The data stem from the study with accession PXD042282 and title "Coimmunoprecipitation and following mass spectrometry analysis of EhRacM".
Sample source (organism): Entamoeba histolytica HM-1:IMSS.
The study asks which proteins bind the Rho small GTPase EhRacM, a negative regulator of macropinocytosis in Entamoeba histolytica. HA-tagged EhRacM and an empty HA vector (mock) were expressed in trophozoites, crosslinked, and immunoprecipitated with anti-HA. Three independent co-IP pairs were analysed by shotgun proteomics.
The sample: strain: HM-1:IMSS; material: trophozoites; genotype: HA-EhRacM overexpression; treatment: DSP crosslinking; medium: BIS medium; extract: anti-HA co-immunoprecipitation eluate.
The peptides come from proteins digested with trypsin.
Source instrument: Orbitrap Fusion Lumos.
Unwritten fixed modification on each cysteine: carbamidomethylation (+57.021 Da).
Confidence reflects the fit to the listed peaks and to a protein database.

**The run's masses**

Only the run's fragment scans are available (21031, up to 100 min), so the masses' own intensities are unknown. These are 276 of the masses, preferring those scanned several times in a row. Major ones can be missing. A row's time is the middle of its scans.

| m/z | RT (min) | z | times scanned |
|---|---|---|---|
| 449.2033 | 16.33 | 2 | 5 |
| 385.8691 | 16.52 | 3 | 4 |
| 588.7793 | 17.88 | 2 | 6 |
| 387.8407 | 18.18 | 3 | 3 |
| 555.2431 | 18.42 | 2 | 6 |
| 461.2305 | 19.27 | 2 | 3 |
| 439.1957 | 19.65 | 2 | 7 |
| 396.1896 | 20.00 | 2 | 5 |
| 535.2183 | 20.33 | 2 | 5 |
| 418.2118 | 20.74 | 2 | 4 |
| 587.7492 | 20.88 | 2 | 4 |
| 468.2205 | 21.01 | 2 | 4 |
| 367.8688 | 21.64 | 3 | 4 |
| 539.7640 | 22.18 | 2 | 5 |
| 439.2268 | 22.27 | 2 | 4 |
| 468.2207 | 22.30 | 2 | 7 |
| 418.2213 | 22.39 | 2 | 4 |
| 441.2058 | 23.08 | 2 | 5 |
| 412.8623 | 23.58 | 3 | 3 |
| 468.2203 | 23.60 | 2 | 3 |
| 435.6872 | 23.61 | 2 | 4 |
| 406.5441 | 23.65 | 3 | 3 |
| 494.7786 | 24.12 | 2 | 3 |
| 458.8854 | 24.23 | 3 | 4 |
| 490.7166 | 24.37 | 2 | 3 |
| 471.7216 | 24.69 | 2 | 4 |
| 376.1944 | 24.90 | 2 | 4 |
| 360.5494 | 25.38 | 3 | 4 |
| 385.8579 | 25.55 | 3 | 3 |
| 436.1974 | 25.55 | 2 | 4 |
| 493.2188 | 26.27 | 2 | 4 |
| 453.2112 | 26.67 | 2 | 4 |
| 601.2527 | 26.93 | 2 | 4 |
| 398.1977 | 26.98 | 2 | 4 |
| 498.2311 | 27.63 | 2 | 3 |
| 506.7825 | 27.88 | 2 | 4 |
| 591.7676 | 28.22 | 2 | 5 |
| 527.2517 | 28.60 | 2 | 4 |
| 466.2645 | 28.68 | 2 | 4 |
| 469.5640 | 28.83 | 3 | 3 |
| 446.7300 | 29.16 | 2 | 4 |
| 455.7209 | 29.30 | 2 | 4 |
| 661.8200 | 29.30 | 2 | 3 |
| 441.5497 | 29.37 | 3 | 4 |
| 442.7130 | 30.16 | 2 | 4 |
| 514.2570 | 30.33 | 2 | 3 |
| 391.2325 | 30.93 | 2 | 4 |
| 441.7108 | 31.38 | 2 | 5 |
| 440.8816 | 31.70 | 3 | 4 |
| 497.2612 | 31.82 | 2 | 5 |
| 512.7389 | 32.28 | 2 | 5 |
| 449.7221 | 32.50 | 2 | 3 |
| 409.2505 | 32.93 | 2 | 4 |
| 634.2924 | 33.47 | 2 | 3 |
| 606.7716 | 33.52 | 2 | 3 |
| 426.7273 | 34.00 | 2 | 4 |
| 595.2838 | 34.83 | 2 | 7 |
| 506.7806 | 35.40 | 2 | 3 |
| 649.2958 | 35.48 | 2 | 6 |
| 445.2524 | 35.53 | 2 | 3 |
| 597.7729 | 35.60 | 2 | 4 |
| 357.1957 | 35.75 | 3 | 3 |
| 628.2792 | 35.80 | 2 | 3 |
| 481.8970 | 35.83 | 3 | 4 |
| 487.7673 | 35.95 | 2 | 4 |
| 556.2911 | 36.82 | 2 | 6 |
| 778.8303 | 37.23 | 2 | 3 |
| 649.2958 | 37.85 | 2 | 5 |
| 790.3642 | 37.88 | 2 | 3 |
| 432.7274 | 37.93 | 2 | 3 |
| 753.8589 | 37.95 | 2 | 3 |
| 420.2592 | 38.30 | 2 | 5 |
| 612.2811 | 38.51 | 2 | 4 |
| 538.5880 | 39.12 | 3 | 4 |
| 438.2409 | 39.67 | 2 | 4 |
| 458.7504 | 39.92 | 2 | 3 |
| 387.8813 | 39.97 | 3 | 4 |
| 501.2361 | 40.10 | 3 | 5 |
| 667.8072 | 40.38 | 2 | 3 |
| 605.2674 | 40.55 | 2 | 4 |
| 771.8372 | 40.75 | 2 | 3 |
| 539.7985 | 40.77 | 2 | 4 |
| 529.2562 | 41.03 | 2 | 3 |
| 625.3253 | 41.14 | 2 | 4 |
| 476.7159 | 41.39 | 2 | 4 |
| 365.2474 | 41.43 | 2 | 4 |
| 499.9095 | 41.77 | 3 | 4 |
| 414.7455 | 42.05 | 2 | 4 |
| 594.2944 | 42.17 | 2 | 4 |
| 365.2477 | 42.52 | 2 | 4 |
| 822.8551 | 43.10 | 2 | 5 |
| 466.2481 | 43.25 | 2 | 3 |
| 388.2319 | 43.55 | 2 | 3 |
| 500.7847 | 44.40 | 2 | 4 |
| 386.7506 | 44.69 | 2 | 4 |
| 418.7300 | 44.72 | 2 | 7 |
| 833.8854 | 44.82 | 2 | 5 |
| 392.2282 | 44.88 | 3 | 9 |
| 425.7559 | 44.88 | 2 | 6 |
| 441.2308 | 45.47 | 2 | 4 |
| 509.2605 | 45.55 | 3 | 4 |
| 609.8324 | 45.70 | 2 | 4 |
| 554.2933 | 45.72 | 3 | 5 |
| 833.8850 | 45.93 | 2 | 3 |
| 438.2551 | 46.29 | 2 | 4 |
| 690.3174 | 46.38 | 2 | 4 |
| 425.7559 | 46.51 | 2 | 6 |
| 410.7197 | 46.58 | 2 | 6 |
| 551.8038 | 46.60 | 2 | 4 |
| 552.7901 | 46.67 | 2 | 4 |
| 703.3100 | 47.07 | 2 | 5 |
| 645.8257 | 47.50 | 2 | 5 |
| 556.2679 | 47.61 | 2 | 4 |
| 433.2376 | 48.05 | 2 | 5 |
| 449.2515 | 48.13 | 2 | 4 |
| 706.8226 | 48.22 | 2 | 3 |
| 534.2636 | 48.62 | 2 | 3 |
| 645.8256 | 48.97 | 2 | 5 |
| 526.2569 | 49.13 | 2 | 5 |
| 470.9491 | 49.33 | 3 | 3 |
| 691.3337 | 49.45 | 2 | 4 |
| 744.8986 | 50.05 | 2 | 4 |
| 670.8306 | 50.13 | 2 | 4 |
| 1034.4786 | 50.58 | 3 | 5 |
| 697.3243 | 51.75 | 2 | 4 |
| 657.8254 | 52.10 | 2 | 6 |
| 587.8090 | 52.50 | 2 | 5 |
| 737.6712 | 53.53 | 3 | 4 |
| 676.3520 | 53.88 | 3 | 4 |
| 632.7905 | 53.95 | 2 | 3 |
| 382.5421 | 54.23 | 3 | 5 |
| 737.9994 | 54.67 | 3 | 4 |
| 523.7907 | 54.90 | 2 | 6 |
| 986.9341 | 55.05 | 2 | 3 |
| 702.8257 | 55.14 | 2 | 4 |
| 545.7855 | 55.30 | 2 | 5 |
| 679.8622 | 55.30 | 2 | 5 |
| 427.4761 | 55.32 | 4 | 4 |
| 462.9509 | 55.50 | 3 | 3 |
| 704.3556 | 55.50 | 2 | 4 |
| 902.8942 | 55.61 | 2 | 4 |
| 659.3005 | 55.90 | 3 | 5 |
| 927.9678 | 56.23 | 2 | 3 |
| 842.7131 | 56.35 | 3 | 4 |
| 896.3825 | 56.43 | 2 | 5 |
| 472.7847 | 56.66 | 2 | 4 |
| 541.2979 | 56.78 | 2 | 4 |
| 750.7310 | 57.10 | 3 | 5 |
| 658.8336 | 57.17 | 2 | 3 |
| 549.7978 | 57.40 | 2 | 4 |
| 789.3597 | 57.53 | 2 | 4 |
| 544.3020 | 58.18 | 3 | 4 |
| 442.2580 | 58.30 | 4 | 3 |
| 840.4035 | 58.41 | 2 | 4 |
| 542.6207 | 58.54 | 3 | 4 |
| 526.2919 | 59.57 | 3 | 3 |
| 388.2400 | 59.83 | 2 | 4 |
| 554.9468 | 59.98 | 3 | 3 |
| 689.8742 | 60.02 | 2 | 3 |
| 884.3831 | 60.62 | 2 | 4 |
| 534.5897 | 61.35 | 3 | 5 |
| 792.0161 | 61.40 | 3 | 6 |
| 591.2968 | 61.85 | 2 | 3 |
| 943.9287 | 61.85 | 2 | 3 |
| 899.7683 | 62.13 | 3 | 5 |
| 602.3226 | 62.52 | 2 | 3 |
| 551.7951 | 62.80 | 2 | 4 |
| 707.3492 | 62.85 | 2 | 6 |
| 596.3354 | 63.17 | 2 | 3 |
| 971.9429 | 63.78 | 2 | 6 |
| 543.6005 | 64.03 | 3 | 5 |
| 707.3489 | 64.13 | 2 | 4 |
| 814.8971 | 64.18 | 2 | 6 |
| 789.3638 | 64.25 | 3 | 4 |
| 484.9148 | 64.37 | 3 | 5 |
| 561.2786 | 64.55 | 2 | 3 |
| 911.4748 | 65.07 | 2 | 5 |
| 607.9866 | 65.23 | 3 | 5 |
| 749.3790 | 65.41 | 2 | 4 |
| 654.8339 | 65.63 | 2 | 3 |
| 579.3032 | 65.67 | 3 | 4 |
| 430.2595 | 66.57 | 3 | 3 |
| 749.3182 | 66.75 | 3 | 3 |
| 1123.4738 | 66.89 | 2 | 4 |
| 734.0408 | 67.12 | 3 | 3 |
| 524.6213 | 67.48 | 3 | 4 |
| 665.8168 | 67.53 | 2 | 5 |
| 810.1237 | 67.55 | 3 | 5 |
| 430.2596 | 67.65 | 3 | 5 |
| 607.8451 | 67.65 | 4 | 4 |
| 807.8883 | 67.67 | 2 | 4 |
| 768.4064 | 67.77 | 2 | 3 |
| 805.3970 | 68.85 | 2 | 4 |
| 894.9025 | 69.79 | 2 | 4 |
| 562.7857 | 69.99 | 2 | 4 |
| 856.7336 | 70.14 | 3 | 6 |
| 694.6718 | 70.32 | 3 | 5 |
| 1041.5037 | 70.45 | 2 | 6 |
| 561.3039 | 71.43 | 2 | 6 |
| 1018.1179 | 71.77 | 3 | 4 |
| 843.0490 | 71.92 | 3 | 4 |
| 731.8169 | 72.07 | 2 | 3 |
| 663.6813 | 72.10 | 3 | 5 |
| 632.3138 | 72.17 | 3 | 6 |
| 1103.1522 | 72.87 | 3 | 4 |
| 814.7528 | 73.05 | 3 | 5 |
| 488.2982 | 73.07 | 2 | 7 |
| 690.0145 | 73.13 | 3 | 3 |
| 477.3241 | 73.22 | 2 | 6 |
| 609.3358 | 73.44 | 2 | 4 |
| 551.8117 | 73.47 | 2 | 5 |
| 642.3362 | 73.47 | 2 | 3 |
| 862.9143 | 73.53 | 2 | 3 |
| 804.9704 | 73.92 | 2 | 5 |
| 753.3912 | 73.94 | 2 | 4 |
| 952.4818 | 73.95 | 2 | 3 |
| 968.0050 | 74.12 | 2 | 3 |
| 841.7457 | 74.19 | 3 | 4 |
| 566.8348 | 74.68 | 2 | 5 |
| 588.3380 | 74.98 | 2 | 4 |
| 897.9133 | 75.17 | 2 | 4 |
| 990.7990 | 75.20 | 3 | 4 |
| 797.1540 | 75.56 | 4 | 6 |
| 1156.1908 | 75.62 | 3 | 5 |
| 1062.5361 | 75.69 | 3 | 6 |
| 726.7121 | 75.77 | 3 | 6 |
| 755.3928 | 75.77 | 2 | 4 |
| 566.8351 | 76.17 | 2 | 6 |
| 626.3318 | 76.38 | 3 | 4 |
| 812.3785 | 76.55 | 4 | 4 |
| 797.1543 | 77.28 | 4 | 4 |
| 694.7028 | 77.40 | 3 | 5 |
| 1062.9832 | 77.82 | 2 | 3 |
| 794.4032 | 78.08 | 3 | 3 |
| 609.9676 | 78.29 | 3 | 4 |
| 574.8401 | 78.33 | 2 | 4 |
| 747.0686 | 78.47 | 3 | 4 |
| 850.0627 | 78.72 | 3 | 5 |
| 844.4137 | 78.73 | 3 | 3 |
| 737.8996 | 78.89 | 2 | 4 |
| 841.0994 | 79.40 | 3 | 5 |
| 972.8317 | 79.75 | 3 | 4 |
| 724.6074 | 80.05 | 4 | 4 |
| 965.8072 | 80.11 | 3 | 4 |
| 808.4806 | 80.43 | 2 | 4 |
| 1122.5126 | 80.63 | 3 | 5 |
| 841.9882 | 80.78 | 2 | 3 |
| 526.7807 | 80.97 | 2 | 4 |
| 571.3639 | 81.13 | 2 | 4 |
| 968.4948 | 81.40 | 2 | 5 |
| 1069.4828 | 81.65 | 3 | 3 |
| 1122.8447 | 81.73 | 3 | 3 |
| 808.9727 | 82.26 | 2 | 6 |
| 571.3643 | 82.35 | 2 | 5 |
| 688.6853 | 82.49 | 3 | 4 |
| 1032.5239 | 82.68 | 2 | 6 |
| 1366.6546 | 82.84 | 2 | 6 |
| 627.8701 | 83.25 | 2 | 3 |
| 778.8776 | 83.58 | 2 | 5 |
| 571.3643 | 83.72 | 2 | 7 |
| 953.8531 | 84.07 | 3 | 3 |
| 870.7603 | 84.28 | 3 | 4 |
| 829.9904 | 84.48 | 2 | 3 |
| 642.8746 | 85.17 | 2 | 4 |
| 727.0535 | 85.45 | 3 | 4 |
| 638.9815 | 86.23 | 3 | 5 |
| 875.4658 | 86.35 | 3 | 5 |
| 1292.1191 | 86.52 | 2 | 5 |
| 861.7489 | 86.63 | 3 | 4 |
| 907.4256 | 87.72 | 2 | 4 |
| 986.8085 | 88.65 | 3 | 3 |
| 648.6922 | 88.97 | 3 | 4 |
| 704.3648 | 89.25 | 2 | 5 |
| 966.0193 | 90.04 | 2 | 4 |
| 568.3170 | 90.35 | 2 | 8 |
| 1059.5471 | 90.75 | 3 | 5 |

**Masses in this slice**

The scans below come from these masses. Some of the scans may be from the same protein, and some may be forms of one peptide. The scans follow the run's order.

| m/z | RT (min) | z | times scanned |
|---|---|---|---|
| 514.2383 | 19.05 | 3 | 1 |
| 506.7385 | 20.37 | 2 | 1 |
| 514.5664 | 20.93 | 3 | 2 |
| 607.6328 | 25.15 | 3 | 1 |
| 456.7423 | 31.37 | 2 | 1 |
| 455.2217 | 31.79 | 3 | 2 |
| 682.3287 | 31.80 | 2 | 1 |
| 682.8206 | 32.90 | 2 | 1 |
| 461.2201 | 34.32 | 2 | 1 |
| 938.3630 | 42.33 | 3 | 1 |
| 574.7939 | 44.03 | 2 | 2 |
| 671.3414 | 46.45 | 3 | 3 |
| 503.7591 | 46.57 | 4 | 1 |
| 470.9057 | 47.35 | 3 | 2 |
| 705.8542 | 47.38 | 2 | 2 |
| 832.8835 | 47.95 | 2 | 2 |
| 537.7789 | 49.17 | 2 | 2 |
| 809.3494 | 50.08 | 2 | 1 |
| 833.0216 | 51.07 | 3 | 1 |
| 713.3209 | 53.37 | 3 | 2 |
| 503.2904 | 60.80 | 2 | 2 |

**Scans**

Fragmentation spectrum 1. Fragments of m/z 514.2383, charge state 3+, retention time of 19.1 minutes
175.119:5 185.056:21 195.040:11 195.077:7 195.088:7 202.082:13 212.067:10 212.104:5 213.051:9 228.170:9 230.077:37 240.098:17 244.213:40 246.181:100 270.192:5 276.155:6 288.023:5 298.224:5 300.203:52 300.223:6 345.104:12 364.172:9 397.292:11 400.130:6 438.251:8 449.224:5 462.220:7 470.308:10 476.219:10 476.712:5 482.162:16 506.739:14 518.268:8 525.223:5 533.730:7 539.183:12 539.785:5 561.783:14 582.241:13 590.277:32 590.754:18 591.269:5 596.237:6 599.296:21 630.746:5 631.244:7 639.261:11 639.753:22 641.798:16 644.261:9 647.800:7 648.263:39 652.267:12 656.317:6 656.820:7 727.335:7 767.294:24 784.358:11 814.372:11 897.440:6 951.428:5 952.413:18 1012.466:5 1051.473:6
Fragment ions: 195.088 int. GH | 202.082 a2 | 212.067 b2-18 | 213.051 b2-17 | 228.170 y2-18 | 230.077 b2 | 246.181 y2 | 345.104 int. GGDD | 364.172 y7^2+ | 449.224 y9^2+ | 476.219 b9^2+ | 506.739 y10^2+ | 561.783 y11-18^2+ | 582.241 b12-17^2+ | 590.277 y6 | 590.754 b12^2+ | 599.296 y12^2+ | 639.261 b13-18^2+ | 639.753 b13-17^2+ | 644.261 b6 | 647.800 y13-17^2+ | 648.263 b13^2+ | 656.317 y13^2+ | 656.820 y13^2+ isotope | 727.335 y7 | 784.358 y8 | 814.372 b8 | 897.440 y9 | 951.428 b9 | 1012.466 y10
Best hit: DNNGKDLGHGGDDVK
Certainty: near certain
Alternative assignments: none
Source protein: Actin binding protein, putative (EHI_104390, C4LZ50)

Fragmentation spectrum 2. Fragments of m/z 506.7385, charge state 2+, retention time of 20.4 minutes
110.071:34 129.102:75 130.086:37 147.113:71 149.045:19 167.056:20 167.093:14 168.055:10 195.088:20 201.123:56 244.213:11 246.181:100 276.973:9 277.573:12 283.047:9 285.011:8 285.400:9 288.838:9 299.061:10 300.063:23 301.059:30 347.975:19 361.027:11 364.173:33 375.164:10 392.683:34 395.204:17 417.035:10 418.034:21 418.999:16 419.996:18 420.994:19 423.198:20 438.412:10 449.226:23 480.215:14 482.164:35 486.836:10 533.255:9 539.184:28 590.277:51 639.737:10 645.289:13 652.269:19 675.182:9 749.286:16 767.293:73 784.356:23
Against scan 1, this peptide measures about 528.23 Da lighter. Recurring here: that scan's y2, y6, y7^2+, y8 and y9^2+. Shifted by that mass: that scan's b9 to 423.198 (b4 here).
Fragment ions: 110.071 immonium H | 129.102 y1-18 | 130.086 y1-17 | 147.113 y1 | 167.093 int. GH-28 | 195.088 int. GH | 201.123 a2 | 246.181 y2 | 364.173 y7^2+ | 392.683 y8^2+ | 395.204 a4 | 423.198 b4 | 449.226 y9^2+ | 480.215 b5 | 533.255 y5 | 590.277 y6 | 652.269 b7 | 749.286 b8-18 | 767.293 b8 | 784.356 y8
Best hit: DLGHGGDDVK
Certainty: near certain
Alternative assignments: none
Source protein: Actin binding protein, putative (EHI_104390, C4LZ50)

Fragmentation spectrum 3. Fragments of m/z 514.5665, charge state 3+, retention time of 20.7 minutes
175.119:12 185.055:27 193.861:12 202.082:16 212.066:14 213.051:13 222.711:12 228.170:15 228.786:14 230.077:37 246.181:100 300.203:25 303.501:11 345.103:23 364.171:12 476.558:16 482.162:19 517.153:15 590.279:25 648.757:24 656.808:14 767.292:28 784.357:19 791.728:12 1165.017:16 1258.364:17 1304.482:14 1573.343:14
Relative to scan 1, this peptide measures about 0.98 Da heavier. Shared peaks include scan 1's b2, y2, y6, y7^2+ and y8. Moved by the same mass, divided by the ion's charge: that scan's b13^2+ to 648.757, y13^2+ to 656.808.
Fragment ions: 202.082 a2 | 212.066 b2-18 | 213.051 b2-17 | 228.170 y2-18 | 230.077 b2 | 246.181 y2 | 345.103 b3 | 364.171 y7^2+ | 590.279 y6 | 648.757 b13^2+ | 656.808 y13^2+ | 784.357 y8
Best hit: DNN[Deamidated]GKDLGHGGDDVK
Certainty: very likely
Alternative assignments: none
Source protein: Actin binding protein, putative (EHI_104390, C4LZ50)

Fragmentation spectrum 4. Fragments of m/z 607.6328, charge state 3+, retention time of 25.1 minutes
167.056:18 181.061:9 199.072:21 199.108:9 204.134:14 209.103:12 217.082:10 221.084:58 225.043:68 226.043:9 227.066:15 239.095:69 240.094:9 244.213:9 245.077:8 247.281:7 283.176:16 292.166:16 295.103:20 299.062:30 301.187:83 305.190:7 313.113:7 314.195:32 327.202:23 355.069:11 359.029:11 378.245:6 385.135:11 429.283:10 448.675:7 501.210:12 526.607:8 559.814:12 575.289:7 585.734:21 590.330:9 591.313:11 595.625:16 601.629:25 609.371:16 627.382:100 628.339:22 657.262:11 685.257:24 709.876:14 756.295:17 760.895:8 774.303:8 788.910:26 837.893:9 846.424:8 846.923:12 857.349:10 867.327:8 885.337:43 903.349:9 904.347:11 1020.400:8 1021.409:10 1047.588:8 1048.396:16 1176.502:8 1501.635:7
Fragment ions: 199.108 int. PT | 204.134 y2 | 209.103 int. HA | 217.082 a2 | 227.066 b2-18 | 245.077 b2 | 283.176 y3-18 | 292.166 int. YK | 301.187 y3 | 305.190 y6-18^2+ | 314.195 y6^2+ | 327.202 int. KPT | 378.245 y7^2+ | 385.135 b4-18 | 429.283 y4 | 501.210 int. YHAE | 559.814 y10^2+ | 601.629 precursor-18^3+ | 609.371 y6-18 | 627.382 y6 | 628.339 y11^2+ | 685.257 b6-18 | 709.876 y12^2+ | 756.295 b7-18 | 774.303 b7 | 788.910 y14^2+ | 837.893 b15^2+ | 846.424 y15^2+ | 846.923 y15^2+ isotope | 885.337 b8-18 | 903.349 b8 | 904.347 b8 isotope | 1047.588 y9 | 1048.396 b9-18 | 1176.502 b10-18
Best hit: EDGTYHAEYKPTKPGK
Certainty: near certain
Alternative assignments: none
Source protein: Actin binding protein, putative (EHI_104390, C4LZ50)

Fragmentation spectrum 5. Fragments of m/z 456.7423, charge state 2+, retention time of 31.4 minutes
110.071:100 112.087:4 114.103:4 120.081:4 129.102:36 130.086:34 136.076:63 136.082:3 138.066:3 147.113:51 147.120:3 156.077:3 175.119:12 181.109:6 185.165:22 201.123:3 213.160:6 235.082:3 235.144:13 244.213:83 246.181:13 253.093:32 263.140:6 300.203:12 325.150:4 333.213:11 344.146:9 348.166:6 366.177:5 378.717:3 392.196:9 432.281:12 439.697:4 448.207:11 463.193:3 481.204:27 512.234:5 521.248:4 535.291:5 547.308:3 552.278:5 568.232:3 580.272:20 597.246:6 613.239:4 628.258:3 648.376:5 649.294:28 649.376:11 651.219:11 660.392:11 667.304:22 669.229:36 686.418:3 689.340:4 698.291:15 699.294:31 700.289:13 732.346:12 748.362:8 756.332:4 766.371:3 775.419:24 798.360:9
Fragment ions: 110.071 immonium H | 129.102 y1-18 | 130.086 y1-17 | 147.113 y1 | 235.082 b2-18 | 246.181 y2 | 253.093 b2 | 325.150 b6-18^2+ | 333.213 y3 | 344.146 int. DLD | 348.166 b3-18 | 366.177 b3 | 432.281 y4 | 463.193 b4-18 | 481.204 b4 | 547.308 y5 | 552.278 a5 | 580.272 b5 | 649.294 b6-18 | 660.392 y6 | 667.304 b6 | 748.362 b7-18 | 766.371 b7 | 775.419 y7
Best hit: HDLDVSVK
Certainty: near certain
Alternative assignments: none
Source protein: Actin binding protein, putative (EHI_104390, C4LZ50)

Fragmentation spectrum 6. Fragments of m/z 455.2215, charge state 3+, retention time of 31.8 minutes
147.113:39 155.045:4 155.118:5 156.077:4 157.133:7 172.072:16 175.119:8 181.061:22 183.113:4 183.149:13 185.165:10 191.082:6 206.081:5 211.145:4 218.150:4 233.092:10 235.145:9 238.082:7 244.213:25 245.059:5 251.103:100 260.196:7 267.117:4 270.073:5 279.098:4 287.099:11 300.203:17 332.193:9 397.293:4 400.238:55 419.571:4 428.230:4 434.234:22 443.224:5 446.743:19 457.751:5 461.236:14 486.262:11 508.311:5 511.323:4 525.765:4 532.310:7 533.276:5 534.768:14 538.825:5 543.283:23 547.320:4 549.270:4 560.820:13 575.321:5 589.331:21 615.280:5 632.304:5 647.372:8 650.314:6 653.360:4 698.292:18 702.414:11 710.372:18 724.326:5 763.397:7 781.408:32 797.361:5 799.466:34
Fragment ions: 147.113 y1 | 172.072 int. NG | 183.149 int. PI-28 | 211.145 int. PI | 218.150 y2 | 251.103 a2 | 279.098 b2 | 287.099 int. NGD | 332.193 y4 | 400.238 y8^2+ | 443.224 y5-18 | 457.751 y9^2+ | 461.236 y5 | 486.262 y10^2+ | 534.768 y11-17^2+ | 543.283 y11^2+ | 589.331 y6 | 702.414 y7 | 799.466 y8
Best hit: DYNGDPIKEGGAK
Certainty: near certain
Alternative assignments: none
Source protein: Actin binding protein, putative (EHI_104390, C4LZ50)

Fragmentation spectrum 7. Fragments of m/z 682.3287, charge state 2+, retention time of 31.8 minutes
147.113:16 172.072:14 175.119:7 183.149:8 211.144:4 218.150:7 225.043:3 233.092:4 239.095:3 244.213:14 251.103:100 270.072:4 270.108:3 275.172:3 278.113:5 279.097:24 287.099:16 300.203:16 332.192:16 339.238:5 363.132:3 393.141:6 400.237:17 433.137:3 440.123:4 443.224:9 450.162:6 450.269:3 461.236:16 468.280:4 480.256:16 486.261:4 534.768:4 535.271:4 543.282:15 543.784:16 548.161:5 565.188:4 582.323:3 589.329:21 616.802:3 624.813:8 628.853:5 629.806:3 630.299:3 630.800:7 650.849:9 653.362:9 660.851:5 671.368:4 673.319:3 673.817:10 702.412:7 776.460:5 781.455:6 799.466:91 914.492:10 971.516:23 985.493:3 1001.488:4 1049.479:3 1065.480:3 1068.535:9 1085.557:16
Same neutral mass as scan 6, at another charge and at about the same time. The peaks in common include that scan's y4, y5, y6, y7, y8, y8^2+, y10^2+ and y11^2+.
Fragment ions: 147.113 y1 | 172.072 int. NG | 183.149 int. PI-28 | 211.144 int. PI | 218.150 y2 | 251.103 a2 | 270.108 int. GDP | 275.172 y3 | 278.113 int. YN | 279.097 b2 | 287.099 int. NGD | 332.192 y4 | 339.238 int. PIK | 393.141 b3 | 400.237 y8^2+ | 433.137 b4-17 | 443.224 y5-18 | 450.162 b4 | 461.236 y5 | 468.280 int. PIKE | 486.261 y10^2+ | 534.768 y11-17^2+ | 535.271 y11-17^2+ isotope | 543.282 y11^2+ | 543.784 y11^2+ isotope | 548.161 b5-17 | 565.188 b5 | 582.323 int. PIKEGG | 589.329 y6 | 624.813 y12^2+ | 673.319 precursor-18^2+ | 673.817 precursor-17^2+ | 702.412 y7 | 781.455 y8-18 | 799.466 y8 | 914.492 y9 | 971.516 y10 | 1068.535 y11-17 | 1085.557 y11
Best hit: DYNGDPIKEGGAK
Certainty: near certain
Alternative assignments: none
Source protein: Actin binding protein, putative (EHI_104390, C4LZ50)

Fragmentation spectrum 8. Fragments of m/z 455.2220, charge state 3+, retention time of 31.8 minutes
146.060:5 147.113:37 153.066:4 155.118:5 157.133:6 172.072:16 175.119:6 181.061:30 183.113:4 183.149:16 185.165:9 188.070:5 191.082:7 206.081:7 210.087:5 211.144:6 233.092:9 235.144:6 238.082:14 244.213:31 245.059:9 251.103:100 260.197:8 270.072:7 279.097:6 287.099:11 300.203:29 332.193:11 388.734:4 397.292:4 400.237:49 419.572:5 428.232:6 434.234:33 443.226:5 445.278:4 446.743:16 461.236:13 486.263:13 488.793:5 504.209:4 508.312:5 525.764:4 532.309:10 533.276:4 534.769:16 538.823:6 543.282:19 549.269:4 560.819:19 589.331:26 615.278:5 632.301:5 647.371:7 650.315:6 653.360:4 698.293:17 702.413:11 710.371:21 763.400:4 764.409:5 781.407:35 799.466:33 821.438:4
The same neutral mass as scan 7, at another charge and at about the same time. The peaks in common include scan 7's y4, y5, y6, y7, y8, y8^2+, y10^2+ and y11^2+.
Fragment ions: 147.113 y1 | 172.072 int. NG | 183.149 int. PI-28 | 211.144 int. PI | 251.103 a2 | 279.097 b2 | 287.099 int. NGD | 332.193 y4 | 400.237 y8^2+ | 443.226 y5-18 | 461.236 y5 | 486.263 y10^2+ | 534.769 y11-17^2+ | 543.282 y11^2+ | 589.331 y6 | 702.413 y7 | 799.466 y8
Best hit: DYNGDPIKEGGAK
Certainty: near certain
Alternative assignments: none
Source protein: Actin binding protein, putative (EHI_104390, C4LZ50)

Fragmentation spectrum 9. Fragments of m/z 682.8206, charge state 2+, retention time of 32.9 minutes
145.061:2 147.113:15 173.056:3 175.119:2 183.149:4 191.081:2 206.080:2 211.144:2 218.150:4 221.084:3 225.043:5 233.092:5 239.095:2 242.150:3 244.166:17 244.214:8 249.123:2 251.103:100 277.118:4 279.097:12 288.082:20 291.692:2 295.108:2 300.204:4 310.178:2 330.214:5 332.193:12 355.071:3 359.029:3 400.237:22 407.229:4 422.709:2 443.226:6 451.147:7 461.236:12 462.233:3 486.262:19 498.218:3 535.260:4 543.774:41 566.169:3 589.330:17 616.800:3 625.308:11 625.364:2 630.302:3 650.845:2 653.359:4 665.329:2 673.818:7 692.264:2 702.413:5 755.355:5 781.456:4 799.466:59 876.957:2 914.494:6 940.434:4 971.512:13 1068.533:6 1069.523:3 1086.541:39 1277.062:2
Relative to scan 8, this peptide measures about 0.98 Da heavier. The peaks in common include that scan's y1, y4, y5, y6, y7, y8, y8^2+ and y10^2+. Shifted by that mass, divided by the ion's charge: scan 8's y11^2+ to 543.774.
Fragment ions: 145.061 int. N[Deamidated]G-28 | 147.113 y1 | 173.056 int. N[Deamidated]G | 183.149 int. PI-28 | 211.144 int. PI | 218.150 y2 | 251.103 a2 | 279.097 b2 | 288.082 int. N[Deamidated]GD | 332.193 y4 | 400.237 y8^2+ | 443.226 y5-18 | 451.147 b4 | 461.236 y5 | 486.262 y10^2+ | 535.260 y11-17^2+ | 543.774 y11^2+ | 566.169 b5 | 589.330 y6 | 625.308 y12^2+ | 673.818 precursor-18^2+ | 702.413 y7 | 781.456 y8-18 | 799.466 y8 | 914.494 y9 | 971.512 y10 | 1068.533 y11-18 | 1069.523 y11-17 | 1086.541 y11
Best hit: DYN[Deamidated]GDPIKEGGAK
Certainty: near certain
Alternative assignments: none
Source protein: Actin binding protein, putative (EHI_104390, C4LZ50)

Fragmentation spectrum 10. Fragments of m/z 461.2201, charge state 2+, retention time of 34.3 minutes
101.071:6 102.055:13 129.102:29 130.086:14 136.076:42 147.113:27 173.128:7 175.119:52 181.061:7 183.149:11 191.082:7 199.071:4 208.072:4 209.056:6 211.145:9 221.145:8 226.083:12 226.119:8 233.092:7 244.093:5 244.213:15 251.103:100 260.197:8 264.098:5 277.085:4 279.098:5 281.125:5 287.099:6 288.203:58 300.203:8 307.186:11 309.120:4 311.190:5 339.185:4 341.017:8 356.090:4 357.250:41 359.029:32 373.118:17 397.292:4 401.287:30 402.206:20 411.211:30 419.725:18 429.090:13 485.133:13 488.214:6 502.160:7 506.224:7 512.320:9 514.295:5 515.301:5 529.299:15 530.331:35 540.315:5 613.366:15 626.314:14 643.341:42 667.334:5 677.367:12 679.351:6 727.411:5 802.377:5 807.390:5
Compared with scan 6, the neutral mass is about 442.22 Da lighter. Recurring here: that scan's b2 and y1. Shifted by that mass: that scan's y7 to 260.197 (y2 here), y8 to 357.250 (y3 here).
Fragment ions: 129.102 y1-18 | 130.086 y1-17 | 136.076 immonium Y | 147.113 y1 | 251.103 a2 | 260.197 y2 | 279.098 b2 | 287.099 int. NGD | 357.250 y3 | 529.299 y5 | 626.314 y6-17 | 643.341 y6
Best hit: DYNGDPIK
Certainty: near certain
Alternative assignments: none
Source protein: Actin binding protein, putative (EHI_104390, C4LZ50)

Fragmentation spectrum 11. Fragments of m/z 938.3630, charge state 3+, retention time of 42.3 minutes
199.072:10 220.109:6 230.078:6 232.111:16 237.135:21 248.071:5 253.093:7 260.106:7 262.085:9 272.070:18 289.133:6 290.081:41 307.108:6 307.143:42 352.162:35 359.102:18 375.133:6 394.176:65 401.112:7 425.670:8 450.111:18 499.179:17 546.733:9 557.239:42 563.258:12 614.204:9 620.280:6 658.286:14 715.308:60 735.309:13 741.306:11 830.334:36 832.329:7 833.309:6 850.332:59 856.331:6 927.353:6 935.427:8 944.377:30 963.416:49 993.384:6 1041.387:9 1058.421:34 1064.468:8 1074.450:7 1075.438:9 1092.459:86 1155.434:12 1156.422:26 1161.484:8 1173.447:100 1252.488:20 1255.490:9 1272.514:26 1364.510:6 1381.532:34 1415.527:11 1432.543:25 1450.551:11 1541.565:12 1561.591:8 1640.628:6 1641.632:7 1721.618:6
Fragment ions: 230.078 int. DN | 232.111 int. CV-28 | 237.135 b2 | 248.071 int. SC | 253.093 int. HD | 260.106 int. CV | 262.085 int. EC-28 | 272.070 int. EC-18 | 289.133 y2-18 | 290.081 int. EC | 307.143 y2 | 352.162 b3 | 375.133 int. CVD | 394.176 y3 | 425.670 b8^2+ | 450.111 int. CEC | 499.179 int. PNGDD | 546.733 b10^2+ | 557.239 y4 | 563.258 b5 | 620.280 b6 | 658.286 y5 | 715.308 y6 | 735.309 b7 | 830.334 y7 | 832.329 b8-18 | 833.309 b8-17 | 850.332 b8 | 927.353 y8-17 | 935.427 a9 | 944.377 y8 | 963.416 b9 | 1041.387 y9-17 | 1058.421 y9 | 1064.468 a10 | 1074.450 b10-18 | 1075.438 b10-17 | 1092.459 b10 | 1155.434 y10-18 | 1156.422 y10-17 | 1173.447 y10 | 1252.488 b11 | 1255.490 y11-17 | 1272.514 y11 | 1364.510 b12-17 | 1381.532 b12 | 1415.527 y12-17 | 1432.543 y12 | 1541.565 b13 | 1561.591 y13 | 1640.628 b14 | 1641.632 b14 isotope | 1721.618 y14
Best hit: VHDPNGDDLECECVDNNDGTYSCK
Certainty: near certain
Alternative assignments: none
Source protein: Actin binding protein, putative (EHI_104390, C4LZ50)

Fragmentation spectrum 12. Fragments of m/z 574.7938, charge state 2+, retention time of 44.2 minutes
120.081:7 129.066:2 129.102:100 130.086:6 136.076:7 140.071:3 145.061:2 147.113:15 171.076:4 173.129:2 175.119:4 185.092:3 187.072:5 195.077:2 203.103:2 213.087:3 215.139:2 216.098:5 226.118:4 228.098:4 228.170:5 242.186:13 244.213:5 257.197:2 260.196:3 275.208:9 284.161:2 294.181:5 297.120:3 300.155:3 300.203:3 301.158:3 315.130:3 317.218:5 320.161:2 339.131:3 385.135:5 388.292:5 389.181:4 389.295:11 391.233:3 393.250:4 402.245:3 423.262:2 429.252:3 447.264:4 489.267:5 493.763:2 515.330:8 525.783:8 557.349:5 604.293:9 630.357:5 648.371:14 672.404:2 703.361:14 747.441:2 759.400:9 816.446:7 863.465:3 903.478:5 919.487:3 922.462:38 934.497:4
Fragment ions: 129.102 y1-18 | 130.086 y1-17 | 145.061 b2 | 147.113 y1 | 228.098 b3-18 | 242.186 y2-18 | 260.196 y2 | 315.130 b4-18 | 317.218 y3 | 489.267 y5 | 493.763 y10-18^2+ | 604.293 y6 | 703.361 y7 | 816.446 y8 | 903.478 y9
Best hit: GSTSLVDGDGLK
Certainty: near certain
Alternative assignments: none
Source protein: Actin binding protein, putative (EHI_104390, C4LZ50)

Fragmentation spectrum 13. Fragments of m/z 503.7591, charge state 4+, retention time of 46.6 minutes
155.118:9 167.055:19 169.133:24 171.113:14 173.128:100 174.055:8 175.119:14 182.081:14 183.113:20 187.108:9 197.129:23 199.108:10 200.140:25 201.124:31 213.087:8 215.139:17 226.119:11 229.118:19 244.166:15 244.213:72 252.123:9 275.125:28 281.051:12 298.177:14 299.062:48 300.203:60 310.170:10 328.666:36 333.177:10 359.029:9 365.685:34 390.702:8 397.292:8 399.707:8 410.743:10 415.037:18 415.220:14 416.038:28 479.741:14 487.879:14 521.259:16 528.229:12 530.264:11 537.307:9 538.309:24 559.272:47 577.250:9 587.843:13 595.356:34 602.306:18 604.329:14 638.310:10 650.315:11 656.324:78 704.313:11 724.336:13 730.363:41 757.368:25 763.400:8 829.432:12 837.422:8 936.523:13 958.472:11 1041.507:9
Fragment ions: 252.123 b4^2+ | 275.125 b2 | 298.177 int. TPV | 328.666 y6^2+ | 333.177 y3 | 365.685 b6^2+ | 415.220 b7^2+ | 479.741 b8^2+ | 521.259 b9-18^2+ | 530.264 b9^2+ | 559.272 y5 | 602.306 b5 | 638.310 y6-18 | 656.324 y6 | 730.363 b6 | 757.368 y7 | 829.432 b7 | 958.472 b8 | 1041.507 b9-18
Best hit: HHIDVQVETPVTPPEGEK
Certainty: near certain
Alternative assignments: none
Source protein: Actin binding protein, putative (EHI_104390, C4LZ50)

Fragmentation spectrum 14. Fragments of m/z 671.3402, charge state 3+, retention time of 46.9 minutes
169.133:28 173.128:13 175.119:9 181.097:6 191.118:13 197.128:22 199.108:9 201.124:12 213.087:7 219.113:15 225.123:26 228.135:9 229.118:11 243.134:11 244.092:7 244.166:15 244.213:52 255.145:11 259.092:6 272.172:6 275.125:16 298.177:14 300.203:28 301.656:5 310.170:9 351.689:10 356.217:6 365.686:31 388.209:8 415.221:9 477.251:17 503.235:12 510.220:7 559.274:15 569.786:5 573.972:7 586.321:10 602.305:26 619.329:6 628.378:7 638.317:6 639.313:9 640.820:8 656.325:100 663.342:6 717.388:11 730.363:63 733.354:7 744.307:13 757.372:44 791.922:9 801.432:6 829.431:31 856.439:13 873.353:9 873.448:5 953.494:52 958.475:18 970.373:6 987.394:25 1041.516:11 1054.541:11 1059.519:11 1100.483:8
Same neutral mass as scan 13, in a different charge state and at about the same time. Recurring here: scan 13's b6, b6^2+, b7, b7^2+, b8, y5, y6 and y7.
Fragment ions: 169.133 int. PV-28 | 173.128 int. VT-28 | 181.097 int. TP-18 | 197.128 int. PV | 199.108 int. TP | 201.124 int. VT | 228.135 int. VQ | 229.118 int. ID | 275.125 b2 | 298.177 int. TPV | 301.656 b5^2+ | 365.686 b6^2+ | 388.209 b3 | 415.221 b7^2+ | 477.251 y9^2+ | 503.235 b4 | 510.220 int. PPEGE | 559.274 y5 | 569.786 b10-18^2+ | 602.305 b5 | 638.317 y6-18 | 656.325 y6 | 730.363 b6 | 757.372 y7 | 801.432 a7 | 829.431 b7 | 856.439 y8 | 953.494 y9 | 958.475 b8 | 1041.516 b9-18 | 1054.541 y10 | 1059.519 b9
Best hit: HHIDVQVETPVTPPEGEK
Certainty: near certain
Alternative assignments: none
Source protein: Actin binding protein, putative (EHI_104390, C4LZ50)

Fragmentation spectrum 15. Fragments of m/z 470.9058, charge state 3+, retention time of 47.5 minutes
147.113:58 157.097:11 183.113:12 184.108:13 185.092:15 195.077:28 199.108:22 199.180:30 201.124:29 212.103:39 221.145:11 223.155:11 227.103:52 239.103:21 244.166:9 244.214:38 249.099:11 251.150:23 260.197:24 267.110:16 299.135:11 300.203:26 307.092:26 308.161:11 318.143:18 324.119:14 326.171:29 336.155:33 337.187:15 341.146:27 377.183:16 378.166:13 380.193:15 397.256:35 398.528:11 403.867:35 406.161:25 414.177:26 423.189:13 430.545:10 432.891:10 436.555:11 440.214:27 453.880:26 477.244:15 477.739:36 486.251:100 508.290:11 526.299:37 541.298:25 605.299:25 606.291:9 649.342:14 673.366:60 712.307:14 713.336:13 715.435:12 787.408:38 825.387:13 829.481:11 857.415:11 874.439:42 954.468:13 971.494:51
Fragment ions: 147.113 y1 | 157.097 int. PS-28 | 184.108 a2 | 185.092 int. PS | 195.077 b2-17 | 199.108 int. PE-28 | 212.103 b2 | 223.155 int. HI-28 | 227.103 int. PE | 249.099 int. EH-18 | 251.150 int. HI | 260.197 y2 | 267.110 int. EH | 299.135 int. PSN | 308.161 int. PEV-18 | 324.119 b3-17 | 326.171 int. PEV | 337.187 y5^2+ | 341.146 b3 | 380.193 int. EHI | 397.256 y3 | 414.177 int. FEH | 423.189 b4-17 | 432.891 y11^3+ | 440.214 b4 | 477.244 y8-18^2+ | 477.739 y8-17^2+ | 486.251 y8^2+ | 508.290 y4-18 | 526.299 y4 | 606.291 b6-18 | 673.366 y5 | 712.307 int. PSNFEH | 787.408 y6 | 857.415 y7-17 | 874.439 y7 | 954.468 y8-17 | 971.494 y8
Best hit: NPEVPSNFEHIK
Certainty: near certain
Alternative assignments: none
Source protein: Actin binding protein, putative (EHI_104390, C4LZ50)

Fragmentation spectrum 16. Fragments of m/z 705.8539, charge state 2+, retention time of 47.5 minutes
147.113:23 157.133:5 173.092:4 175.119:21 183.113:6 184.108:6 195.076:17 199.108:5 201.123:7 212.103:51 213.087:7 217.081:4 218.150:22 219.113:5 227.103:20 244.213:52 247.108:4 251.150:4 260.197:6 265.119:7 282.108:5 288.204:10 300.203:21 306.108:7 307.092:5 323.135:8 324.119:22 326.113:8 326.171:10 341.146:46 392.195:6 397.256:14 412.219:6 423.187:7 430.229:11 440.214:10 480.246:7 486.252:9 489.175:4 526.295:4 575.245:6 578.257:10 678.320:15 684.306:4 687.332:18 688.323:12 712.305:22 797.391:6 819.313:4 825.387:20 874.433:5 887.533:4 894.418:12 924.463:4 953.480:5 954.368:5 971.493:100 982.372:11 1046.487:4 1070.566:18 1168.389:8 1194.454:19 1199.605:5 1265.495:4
The same neutral mass as scan 15, in a different charge state and at about the same time. Shared peaks include that scan's b3, b4, y1, y2, y3, y4, y8 and y8^2+.
Fragment ions: 147.113 y1 | 184.108 a2 | 195.076 b2-17 | 199.108 int. PE-28 | 212.103 b2 | 227.103 int. PE | 251.150 int. HI | 260.197 y2 | 323.135 b3-18 | 324.119 b3-17 | 326.171 int. PEV | 341.146 b3 | 397.256 y3 | 412.219 a4 | 423.187 b4-17 | 440.214 b4 | 486.252 y8^2+ | 526.295 y4 | 575.245 int. PSNFE | 712.305 int. PSNFEH | 953.480 y8-18 | 971.493 y8 | 1070.566 y9 | 1199.605 y10
Best hit: NPEVPSNFEHIK
Certainty: near certain
Alternative assignments: none
Source protein: Actin binding protein, putative (EHI_104390, C4LZ50)

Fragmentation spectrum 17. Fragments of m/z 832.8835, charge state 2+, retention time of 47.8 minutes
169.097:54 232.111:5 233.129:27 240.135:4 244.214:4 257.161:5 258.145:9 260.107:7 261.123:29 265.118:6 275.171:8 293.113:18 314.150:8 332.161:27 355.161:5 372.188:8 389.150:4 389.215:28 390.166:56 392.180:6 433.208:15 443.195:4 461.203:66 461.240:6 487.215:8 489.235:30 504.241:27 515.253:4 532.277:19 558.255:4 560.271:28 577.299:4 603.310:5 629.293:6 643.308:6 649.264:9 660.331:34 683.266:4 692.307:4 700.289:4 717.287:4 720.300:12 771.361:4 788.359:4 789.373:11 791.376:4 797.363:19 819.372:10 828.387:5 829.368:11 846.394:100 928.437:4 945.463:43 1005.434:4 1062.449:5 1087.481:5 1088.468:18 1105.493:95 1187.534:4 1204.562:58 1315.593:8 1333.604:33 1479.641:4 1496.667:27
Fragment ions: 169.097 b2 | 232.111 int. VC-28 | 233.129 int. PY-28 | 257.161 y2-18 | 258.145 y2-17 | 260.107 int. VC | 261.123 int. PY | 265.118 int. YE-28 | 275.171 y2 | 293.113 int. YE | 314.150 b3-18 | 332.161 b3 | 372.188 y3-17 | 389.150 int. EVC | 389.215 y3 | 390.166 int. PYE | 392.180 int. YEV | 433.208 a4 | 443.195 b4-18 | 461.203 b4 | 487.215 y4-17 | 489.235 int. PYEV | 504.241 y4 | 532.277 a5 | 560.271 b5 | 603.310 y5 | 643.308 y6-17 | 649.264 int. PYEVC | 660.331 y6 | 692.307 a6 | 720.300 b6 | 771.361 y7-18 | 788.359 y14-18^2+ | 789.373 y7 | 791.376 a7 | 797.363 y14^2+ | 819.372 b7 | 828.387 y8-18 | 829.368 y8-17 | 846.394 y8 | 928.437 y9-17 | 945.463 y9 | 1005.434 b9 | 1062.449 b10 | 1087.481 y10-18 | 1088.468 y10-17 | 1105.493 y10 | 1187.534 y11-17 | 1204.562 y11 | 1315.593 y12-18 | 1333.604 y12 | 1479.641 y13-17 | 1496.667 y13
Best hit: APYEVCVGEGVDNQK
Certainty: near certain
Alternative assignments: none
Source protein: Actin binding protein, putative (EHI_104390, C4LZ50)

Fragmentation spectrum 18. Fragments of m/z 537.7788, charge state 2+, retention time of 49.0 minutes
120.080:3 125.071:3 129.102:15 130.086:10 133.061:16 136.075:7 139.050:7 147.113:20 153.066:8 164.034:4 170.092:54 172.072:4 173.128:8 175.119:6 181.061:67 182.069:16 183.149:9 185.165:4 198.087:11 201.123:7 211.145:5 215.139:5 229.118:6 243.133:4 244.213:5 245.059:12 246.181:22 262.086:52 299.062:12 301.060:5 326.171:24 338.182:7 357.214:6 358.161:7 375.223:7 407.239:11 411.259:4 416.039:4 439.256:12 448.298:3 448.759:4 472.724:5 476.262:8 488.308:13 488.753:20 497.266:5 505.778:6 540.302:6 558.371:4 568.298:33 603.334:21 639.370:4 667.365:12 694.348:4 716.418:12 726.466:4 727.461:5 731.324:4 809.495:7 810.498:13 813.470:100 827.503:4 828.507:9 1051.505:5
Fragment ions: 129.102 y1-18 | 130.086 y1-17 | 147.113 y1 | 198.087 b2-64 | 245.059 b2-17 | 246.181 y2 | 262.086 b2 | 326.171 int. PID | 357.214 y3-18 | 358.161 int. DLE | 375.223 y3 | 407.239 y7^2+ | 439.256 int. PIDL | 488.308 y4 | 505.778 precursor-64^2+ | 568.298 int. PIDLE | 603.334 y5 | 667.365 int. PIDLEV | 716.418 y6 | 813.470 y7
Best hit: NM[Oxidation]PIDLEVK
Certainty: near certain
Alternative assignments: none
Source protein: Actin binding protein, putative (EHI_104390, C4LZ50)

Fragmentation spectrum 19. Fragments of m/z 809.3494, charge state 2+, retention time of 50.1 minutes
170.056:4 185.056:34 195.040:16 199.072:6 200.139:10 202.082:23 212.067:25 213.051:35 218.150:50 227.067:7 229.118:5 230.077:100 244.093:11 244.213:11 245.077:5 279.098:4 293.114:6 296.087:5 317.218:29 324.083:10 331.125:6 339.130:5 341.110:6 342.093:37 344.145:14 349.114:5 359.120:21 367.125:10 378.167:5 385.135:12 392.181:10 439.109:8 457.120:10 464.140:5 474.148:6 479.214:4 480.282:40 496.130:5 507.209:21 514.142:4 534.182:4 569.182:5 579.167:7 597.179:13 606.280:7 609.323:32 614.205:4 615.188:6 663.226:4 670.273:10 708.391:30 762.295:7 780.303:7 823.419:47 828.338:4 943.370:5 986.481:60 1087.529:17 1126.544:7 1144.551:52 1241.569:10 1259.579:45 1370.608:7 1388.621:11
Fragment ions: 200.139 y2-18 | 202.082 a2 | 212.067 b2-18 | 213.051 b2-17 | 218.150 y2 | 227.067 int. ED-18 | 229.118 int. VE | 230.077 b2 | 244.093 int. NE | 245.077 int. ED | 279.098 int. YD | 293.114 int. EY | 317.218 y3 | 331.125 a3 | 341.110 b3-18 | 342.093 b3-17 | 344.145 int. DVE | 359.120 b3 | 378.167 int. YDV | 392.181 int. VEY | 457.120 b4-17 | 474.148 b4 | 479.214 int. TYDV | 480.282 y4 | 507.209 int. YDVE | 514.142 b5-17 | 609.323 y5 | 614.205 b6-18 | 615.188 b6-17 | 708.391 y6 | 823.419 y7 | 986.481 y8 | 1087.529 y9 | 1126.544 y10-18 | 1144.551 y10 | 1241.569 y11-18 | 1259.579 y11 | 1370.608 y12-18 | 1388.621 y12
Best hit: DNEDGTYDVEYVAK
Certainty: near certain
Alternative assignments: none
Source protein: Actin binding protein, putative (EHI_104390, C4LZ50)

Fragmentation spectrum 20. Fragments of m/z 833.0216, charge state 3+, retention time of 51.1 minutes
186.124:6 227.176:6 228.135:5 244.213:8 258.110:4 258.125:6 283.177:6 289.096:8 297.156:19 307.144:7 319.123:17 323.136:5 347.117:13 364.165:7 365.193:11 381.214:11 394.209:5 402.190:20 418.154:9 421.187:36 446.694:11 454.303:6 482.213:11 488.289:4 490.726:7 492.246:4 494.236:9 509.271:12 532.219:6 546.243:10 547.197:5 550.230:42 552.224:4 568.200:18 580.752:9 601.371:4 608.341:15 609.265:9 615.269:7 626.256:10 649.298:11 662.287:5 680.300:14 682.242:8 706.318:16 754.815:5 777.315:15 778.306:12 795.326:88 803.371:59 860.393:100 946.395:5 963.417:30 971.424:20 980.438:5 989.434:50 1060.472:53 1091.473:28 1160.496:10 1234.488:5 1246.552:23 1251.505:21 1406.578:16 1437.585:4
Fragment ions: 228.135 b2 | 258.110 int. AEG | 258.125 int. WA | 289.096 int. QC | 297.156 int. PAQ | 307.144 y2 | 319.123 int. CW-28 | 347.117 int. CW | 364.165 y3 | 365.193 b3 | 402.190 y8^2+ | 418.154 int. CWA | 421.187 y4 | 446.694 b8^2+ | 482.213 b9^2+ | 494.236 b4 | 532.219 y5-18 | 546.243 b10^2+ | 547.197 int. CWAE | 550.230 y5 | 609.265 b5 | 615.269 y12-17^2+ | 626.256 b11^2+ | 649.298 y6 | 662.287 b6-18 | 680.300 b6 | 706.318 y7 | 754.815 b13^2+ | 777.315 b7-18 | 778.306 b7-17 | 795.326 b7 | 803.371 y8 | 860.393 y9 | 946.395 b9-17 | 963.417 b9 | 971.424 y10-18 | 989.434 y10 | 1060.472 y11 | 1091.473 b10 | 1234.488 b11-17 | 1246.552 y12 | 1251.505 b11 | 1406.578 y13 | 1437.585 b12
Best hit: LNHEDADPAQCWAEGPGVEGGCK
Certainty: near certain
Alternative assignments: none
Source protein: Actin binding protein, putative (EHI_104390, C4LZ50)

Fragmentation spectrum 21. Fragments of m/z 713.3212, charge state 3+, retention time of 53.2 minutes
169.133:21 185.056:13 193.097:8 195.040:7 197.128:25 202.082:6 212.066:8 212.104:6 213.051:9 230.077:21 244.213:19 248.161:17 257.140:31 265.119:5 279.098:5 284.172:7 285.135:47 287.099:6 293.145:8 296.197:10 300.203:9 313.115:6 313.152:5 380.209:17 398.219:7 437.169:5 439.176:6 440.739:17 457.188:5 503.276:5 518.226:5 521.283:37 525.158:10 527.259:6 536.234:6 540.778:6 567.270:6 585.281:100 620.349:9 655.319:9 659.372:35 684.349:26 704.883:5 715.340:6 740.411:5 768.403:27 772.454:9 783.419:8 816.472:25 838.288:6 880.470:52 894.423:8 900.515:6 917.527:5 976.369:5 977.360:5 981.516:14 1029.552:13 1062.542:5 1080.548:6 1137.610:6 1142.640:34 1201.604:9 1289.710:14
Fragment ions: 202.082 a2 | 212.066 b2-18 | 213.051 b2-17 | 230.077 b2 | 284.172 y2 | 287.099 b3 | 293.145 y5^2+ | 296.197 int. PVV | 437.169 int. DGTY | 439.176 int. PGM[Oxidation]H | 440.739 y8^2+ | 521.283 y5-64 | 585.281 y5 | 620.349 y6-64 | 684.349 y6 | 783.419 y7 | 816.472 y8-64 | 838.288 b8 | 880.470 y8 | 917.527 y9-64 | 976.369 b10-18 | 981.516 y9 | 1137.610 y11-64 | 1201.604 y11
Best hit: DNGDGTYDVGYTPVVPGM[Oxidation]HK
Certainty: near certain
Alternative assignments: none
Source protein: Actin binding protein, putative (EHI_104390, C4LZ50)

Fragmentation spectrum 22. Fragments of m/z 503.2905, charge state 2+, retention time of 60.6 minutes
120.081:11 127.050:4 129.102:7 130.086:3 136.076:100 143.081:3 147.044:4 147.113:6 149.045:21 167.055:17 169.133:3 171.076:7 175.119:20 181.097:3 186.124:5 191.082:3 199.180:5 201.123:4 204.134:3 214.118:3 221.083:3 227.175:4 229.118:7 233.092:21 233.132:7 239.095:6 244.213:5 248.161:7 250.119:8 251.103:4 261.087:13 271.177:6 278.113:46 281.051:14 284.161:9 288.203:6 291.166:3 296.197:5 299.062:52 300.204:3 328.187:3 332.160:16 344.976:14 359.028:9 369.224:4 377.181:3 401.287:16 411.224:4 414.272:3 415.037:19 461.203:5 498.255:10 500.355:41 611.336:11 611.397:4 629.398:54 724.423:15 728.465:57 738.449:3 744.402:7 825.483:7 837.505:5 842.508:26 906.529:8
Fragment ions: 136.076 immonium Y | 175.119 y1 | 186.124 int. NV-28 | 199.180 int. IL-28 | 201.123 int. VE-28 | 214.118 int. NV | 227.175 int. IL | 229.118 int. VE | 250.119 a2 | 261.087 b2-17 | 271.177 y2-17 | 278.113 b2 | 288.203 y2 | 328.187 int. VEV | 377.181 b3 | 401.287 y3 | 500.355 y4 | 629.398 y5 | 728.465 y6 | 825.483 y7-17 | 842.508 y7
Best hit: YNVEVILR
Certainty: near certain
Alternative assignments: none
Source protein: Actin binding protein, putative (EHI_104390, C4LZ50)

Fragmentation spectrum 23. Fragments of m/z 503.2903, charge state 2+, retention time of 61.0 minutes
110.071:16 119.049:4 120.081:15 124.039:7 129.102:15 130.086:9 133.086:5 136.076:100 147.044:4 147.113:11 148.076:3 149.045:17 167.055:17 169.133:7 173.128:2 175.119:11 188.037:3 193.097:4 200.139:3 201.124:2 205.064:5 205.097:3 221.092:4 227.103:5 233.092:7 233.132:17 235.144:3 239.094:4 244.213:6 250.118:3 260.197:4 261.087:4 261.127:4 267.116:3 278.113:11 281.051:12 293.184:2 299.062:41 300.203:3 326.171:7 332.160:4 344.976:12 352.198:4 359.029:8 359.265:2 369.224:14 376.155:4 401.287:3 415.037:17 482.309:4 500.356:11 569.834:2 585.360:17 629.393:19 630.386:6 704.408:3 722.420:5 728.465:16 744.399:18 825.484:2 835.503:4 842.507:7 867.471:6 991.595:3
The same precursor as scan 22 and at about the same time. Shared peaks include scan 22's b2, y1, y3, y4, y5, y6 and y7.
Fragment ions: 136.076 immonium Y | 175.119 y1 | 250.118 a2 | 261.087 b2-17 | 278.113 b2 | 401.287 y3 | 500.356 y4 | 629.393 y5 | 728.465 y6 | 825.484 y7-17 | 842.507 y7
Best hit: YNVEVILR
Certainty: near certain
Alternative assignments: none
Source protein: Actin binding protein, putative (EHI_104390, C4LZ50)

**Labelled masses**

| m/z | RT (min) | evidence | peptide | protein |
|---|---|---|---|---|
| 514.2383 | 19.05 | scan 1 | DNNGKDLGHGGDDVK | Actin binding protein, putative (C4LZ50) |
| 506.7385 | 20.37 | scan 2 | DLGHGGDDVK | Actin binding protein, putative (C4LZ50) |
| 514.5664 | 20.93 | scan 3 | DNN[Deamidated]GKDLGHGGDDVK | Actin binding protein, putative (C4LZ50) |
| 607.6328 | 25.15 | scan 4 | EDGTYHAEYKPTKPGK | Actin binding protein, putative (C4LZ50) |
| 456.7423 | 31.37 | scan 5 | HDLDVSVK | Actin binding protein, putative (C4LZ50) |
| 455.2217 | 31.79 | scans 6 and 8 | DYNGDPIKEGGAK | Actin binding protein, putative (C4LZ50) |
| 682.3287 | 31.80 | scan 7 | DYNGDPIKEGGAK | Actin binding protein, putative (C4LZ50) |
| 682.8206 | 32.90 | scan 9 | DYN[Deamidated]GDPIKEGGAK | Actin binding protein, putative (C4LZ50) |
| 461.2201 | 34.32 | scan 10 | DYNGDPIK | Actin binding protein, putative (C4LZ50) |
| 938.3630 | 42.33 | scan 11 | VHDPNGDDLECECVDNNDGTYSCK | Actin binding protein, putative (C4LZ50) |
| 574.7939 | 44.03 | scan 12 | GSTSLVDGDGLK | Actin binding protein, putative (C4LZ50) |
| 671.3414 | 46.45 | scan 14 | HHIDVQVETPVTPPEGEK | Actin binding protein, putative (C4LZ50) |
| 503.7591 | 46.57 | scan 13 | HHIDVQVETPVTPPEGEK | Actin binding protein, putative (C4LZ50) |
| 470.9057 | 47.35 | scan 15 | NPEVPSNFEHIK | Actin binding protein, putative (C4LZ50) |
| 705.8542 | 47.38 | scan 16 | NPEVPSNFEHIK | Actin binding protein, putative (C4LZ50) |
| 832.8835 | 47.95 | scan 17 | APYEVCVGEGVDNQK | Actin binding protein, putative (C4LZ50) |
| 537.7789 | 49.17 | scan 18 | NM[Oxidation]PIDLEVK | Actin binding protein, putative (C4LZ50) |
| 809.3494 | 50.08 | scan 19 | DNEDGTYDVEYVAK | Actin binding protein, putative (C4LZ50) |
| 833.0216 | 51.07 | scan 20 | LNHEDADPAQCWAEGPGVEGGCK | Actin binding protein, putative (C4LZ50) |
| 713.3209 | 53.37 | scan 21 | DNGDGTYDVGYTPVVPGM[Oxidation]HK | Actin binding protein, putative (C4LZ50) |
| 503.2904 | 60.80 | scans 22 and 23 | YNVEVILR | Actin binding protein, putative (C4LZ50) |

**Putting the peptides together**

- Scans 1, 2, 3, 4, 5, 6, 7, 8, 9, 10, 11, 12, 13, 14, 15, 16, 17, 18, 19, 20, 21, 22 and 23: 16 peptides of Actin binding protein, putative (EHI_104390, C4LZ50). These scans cover residues 48-55, 63-74, 90-104, 121-140, 223-236, 241-258, 271-302, 348-383, 427-439, 444-467 and 490-504 of its 590 residues.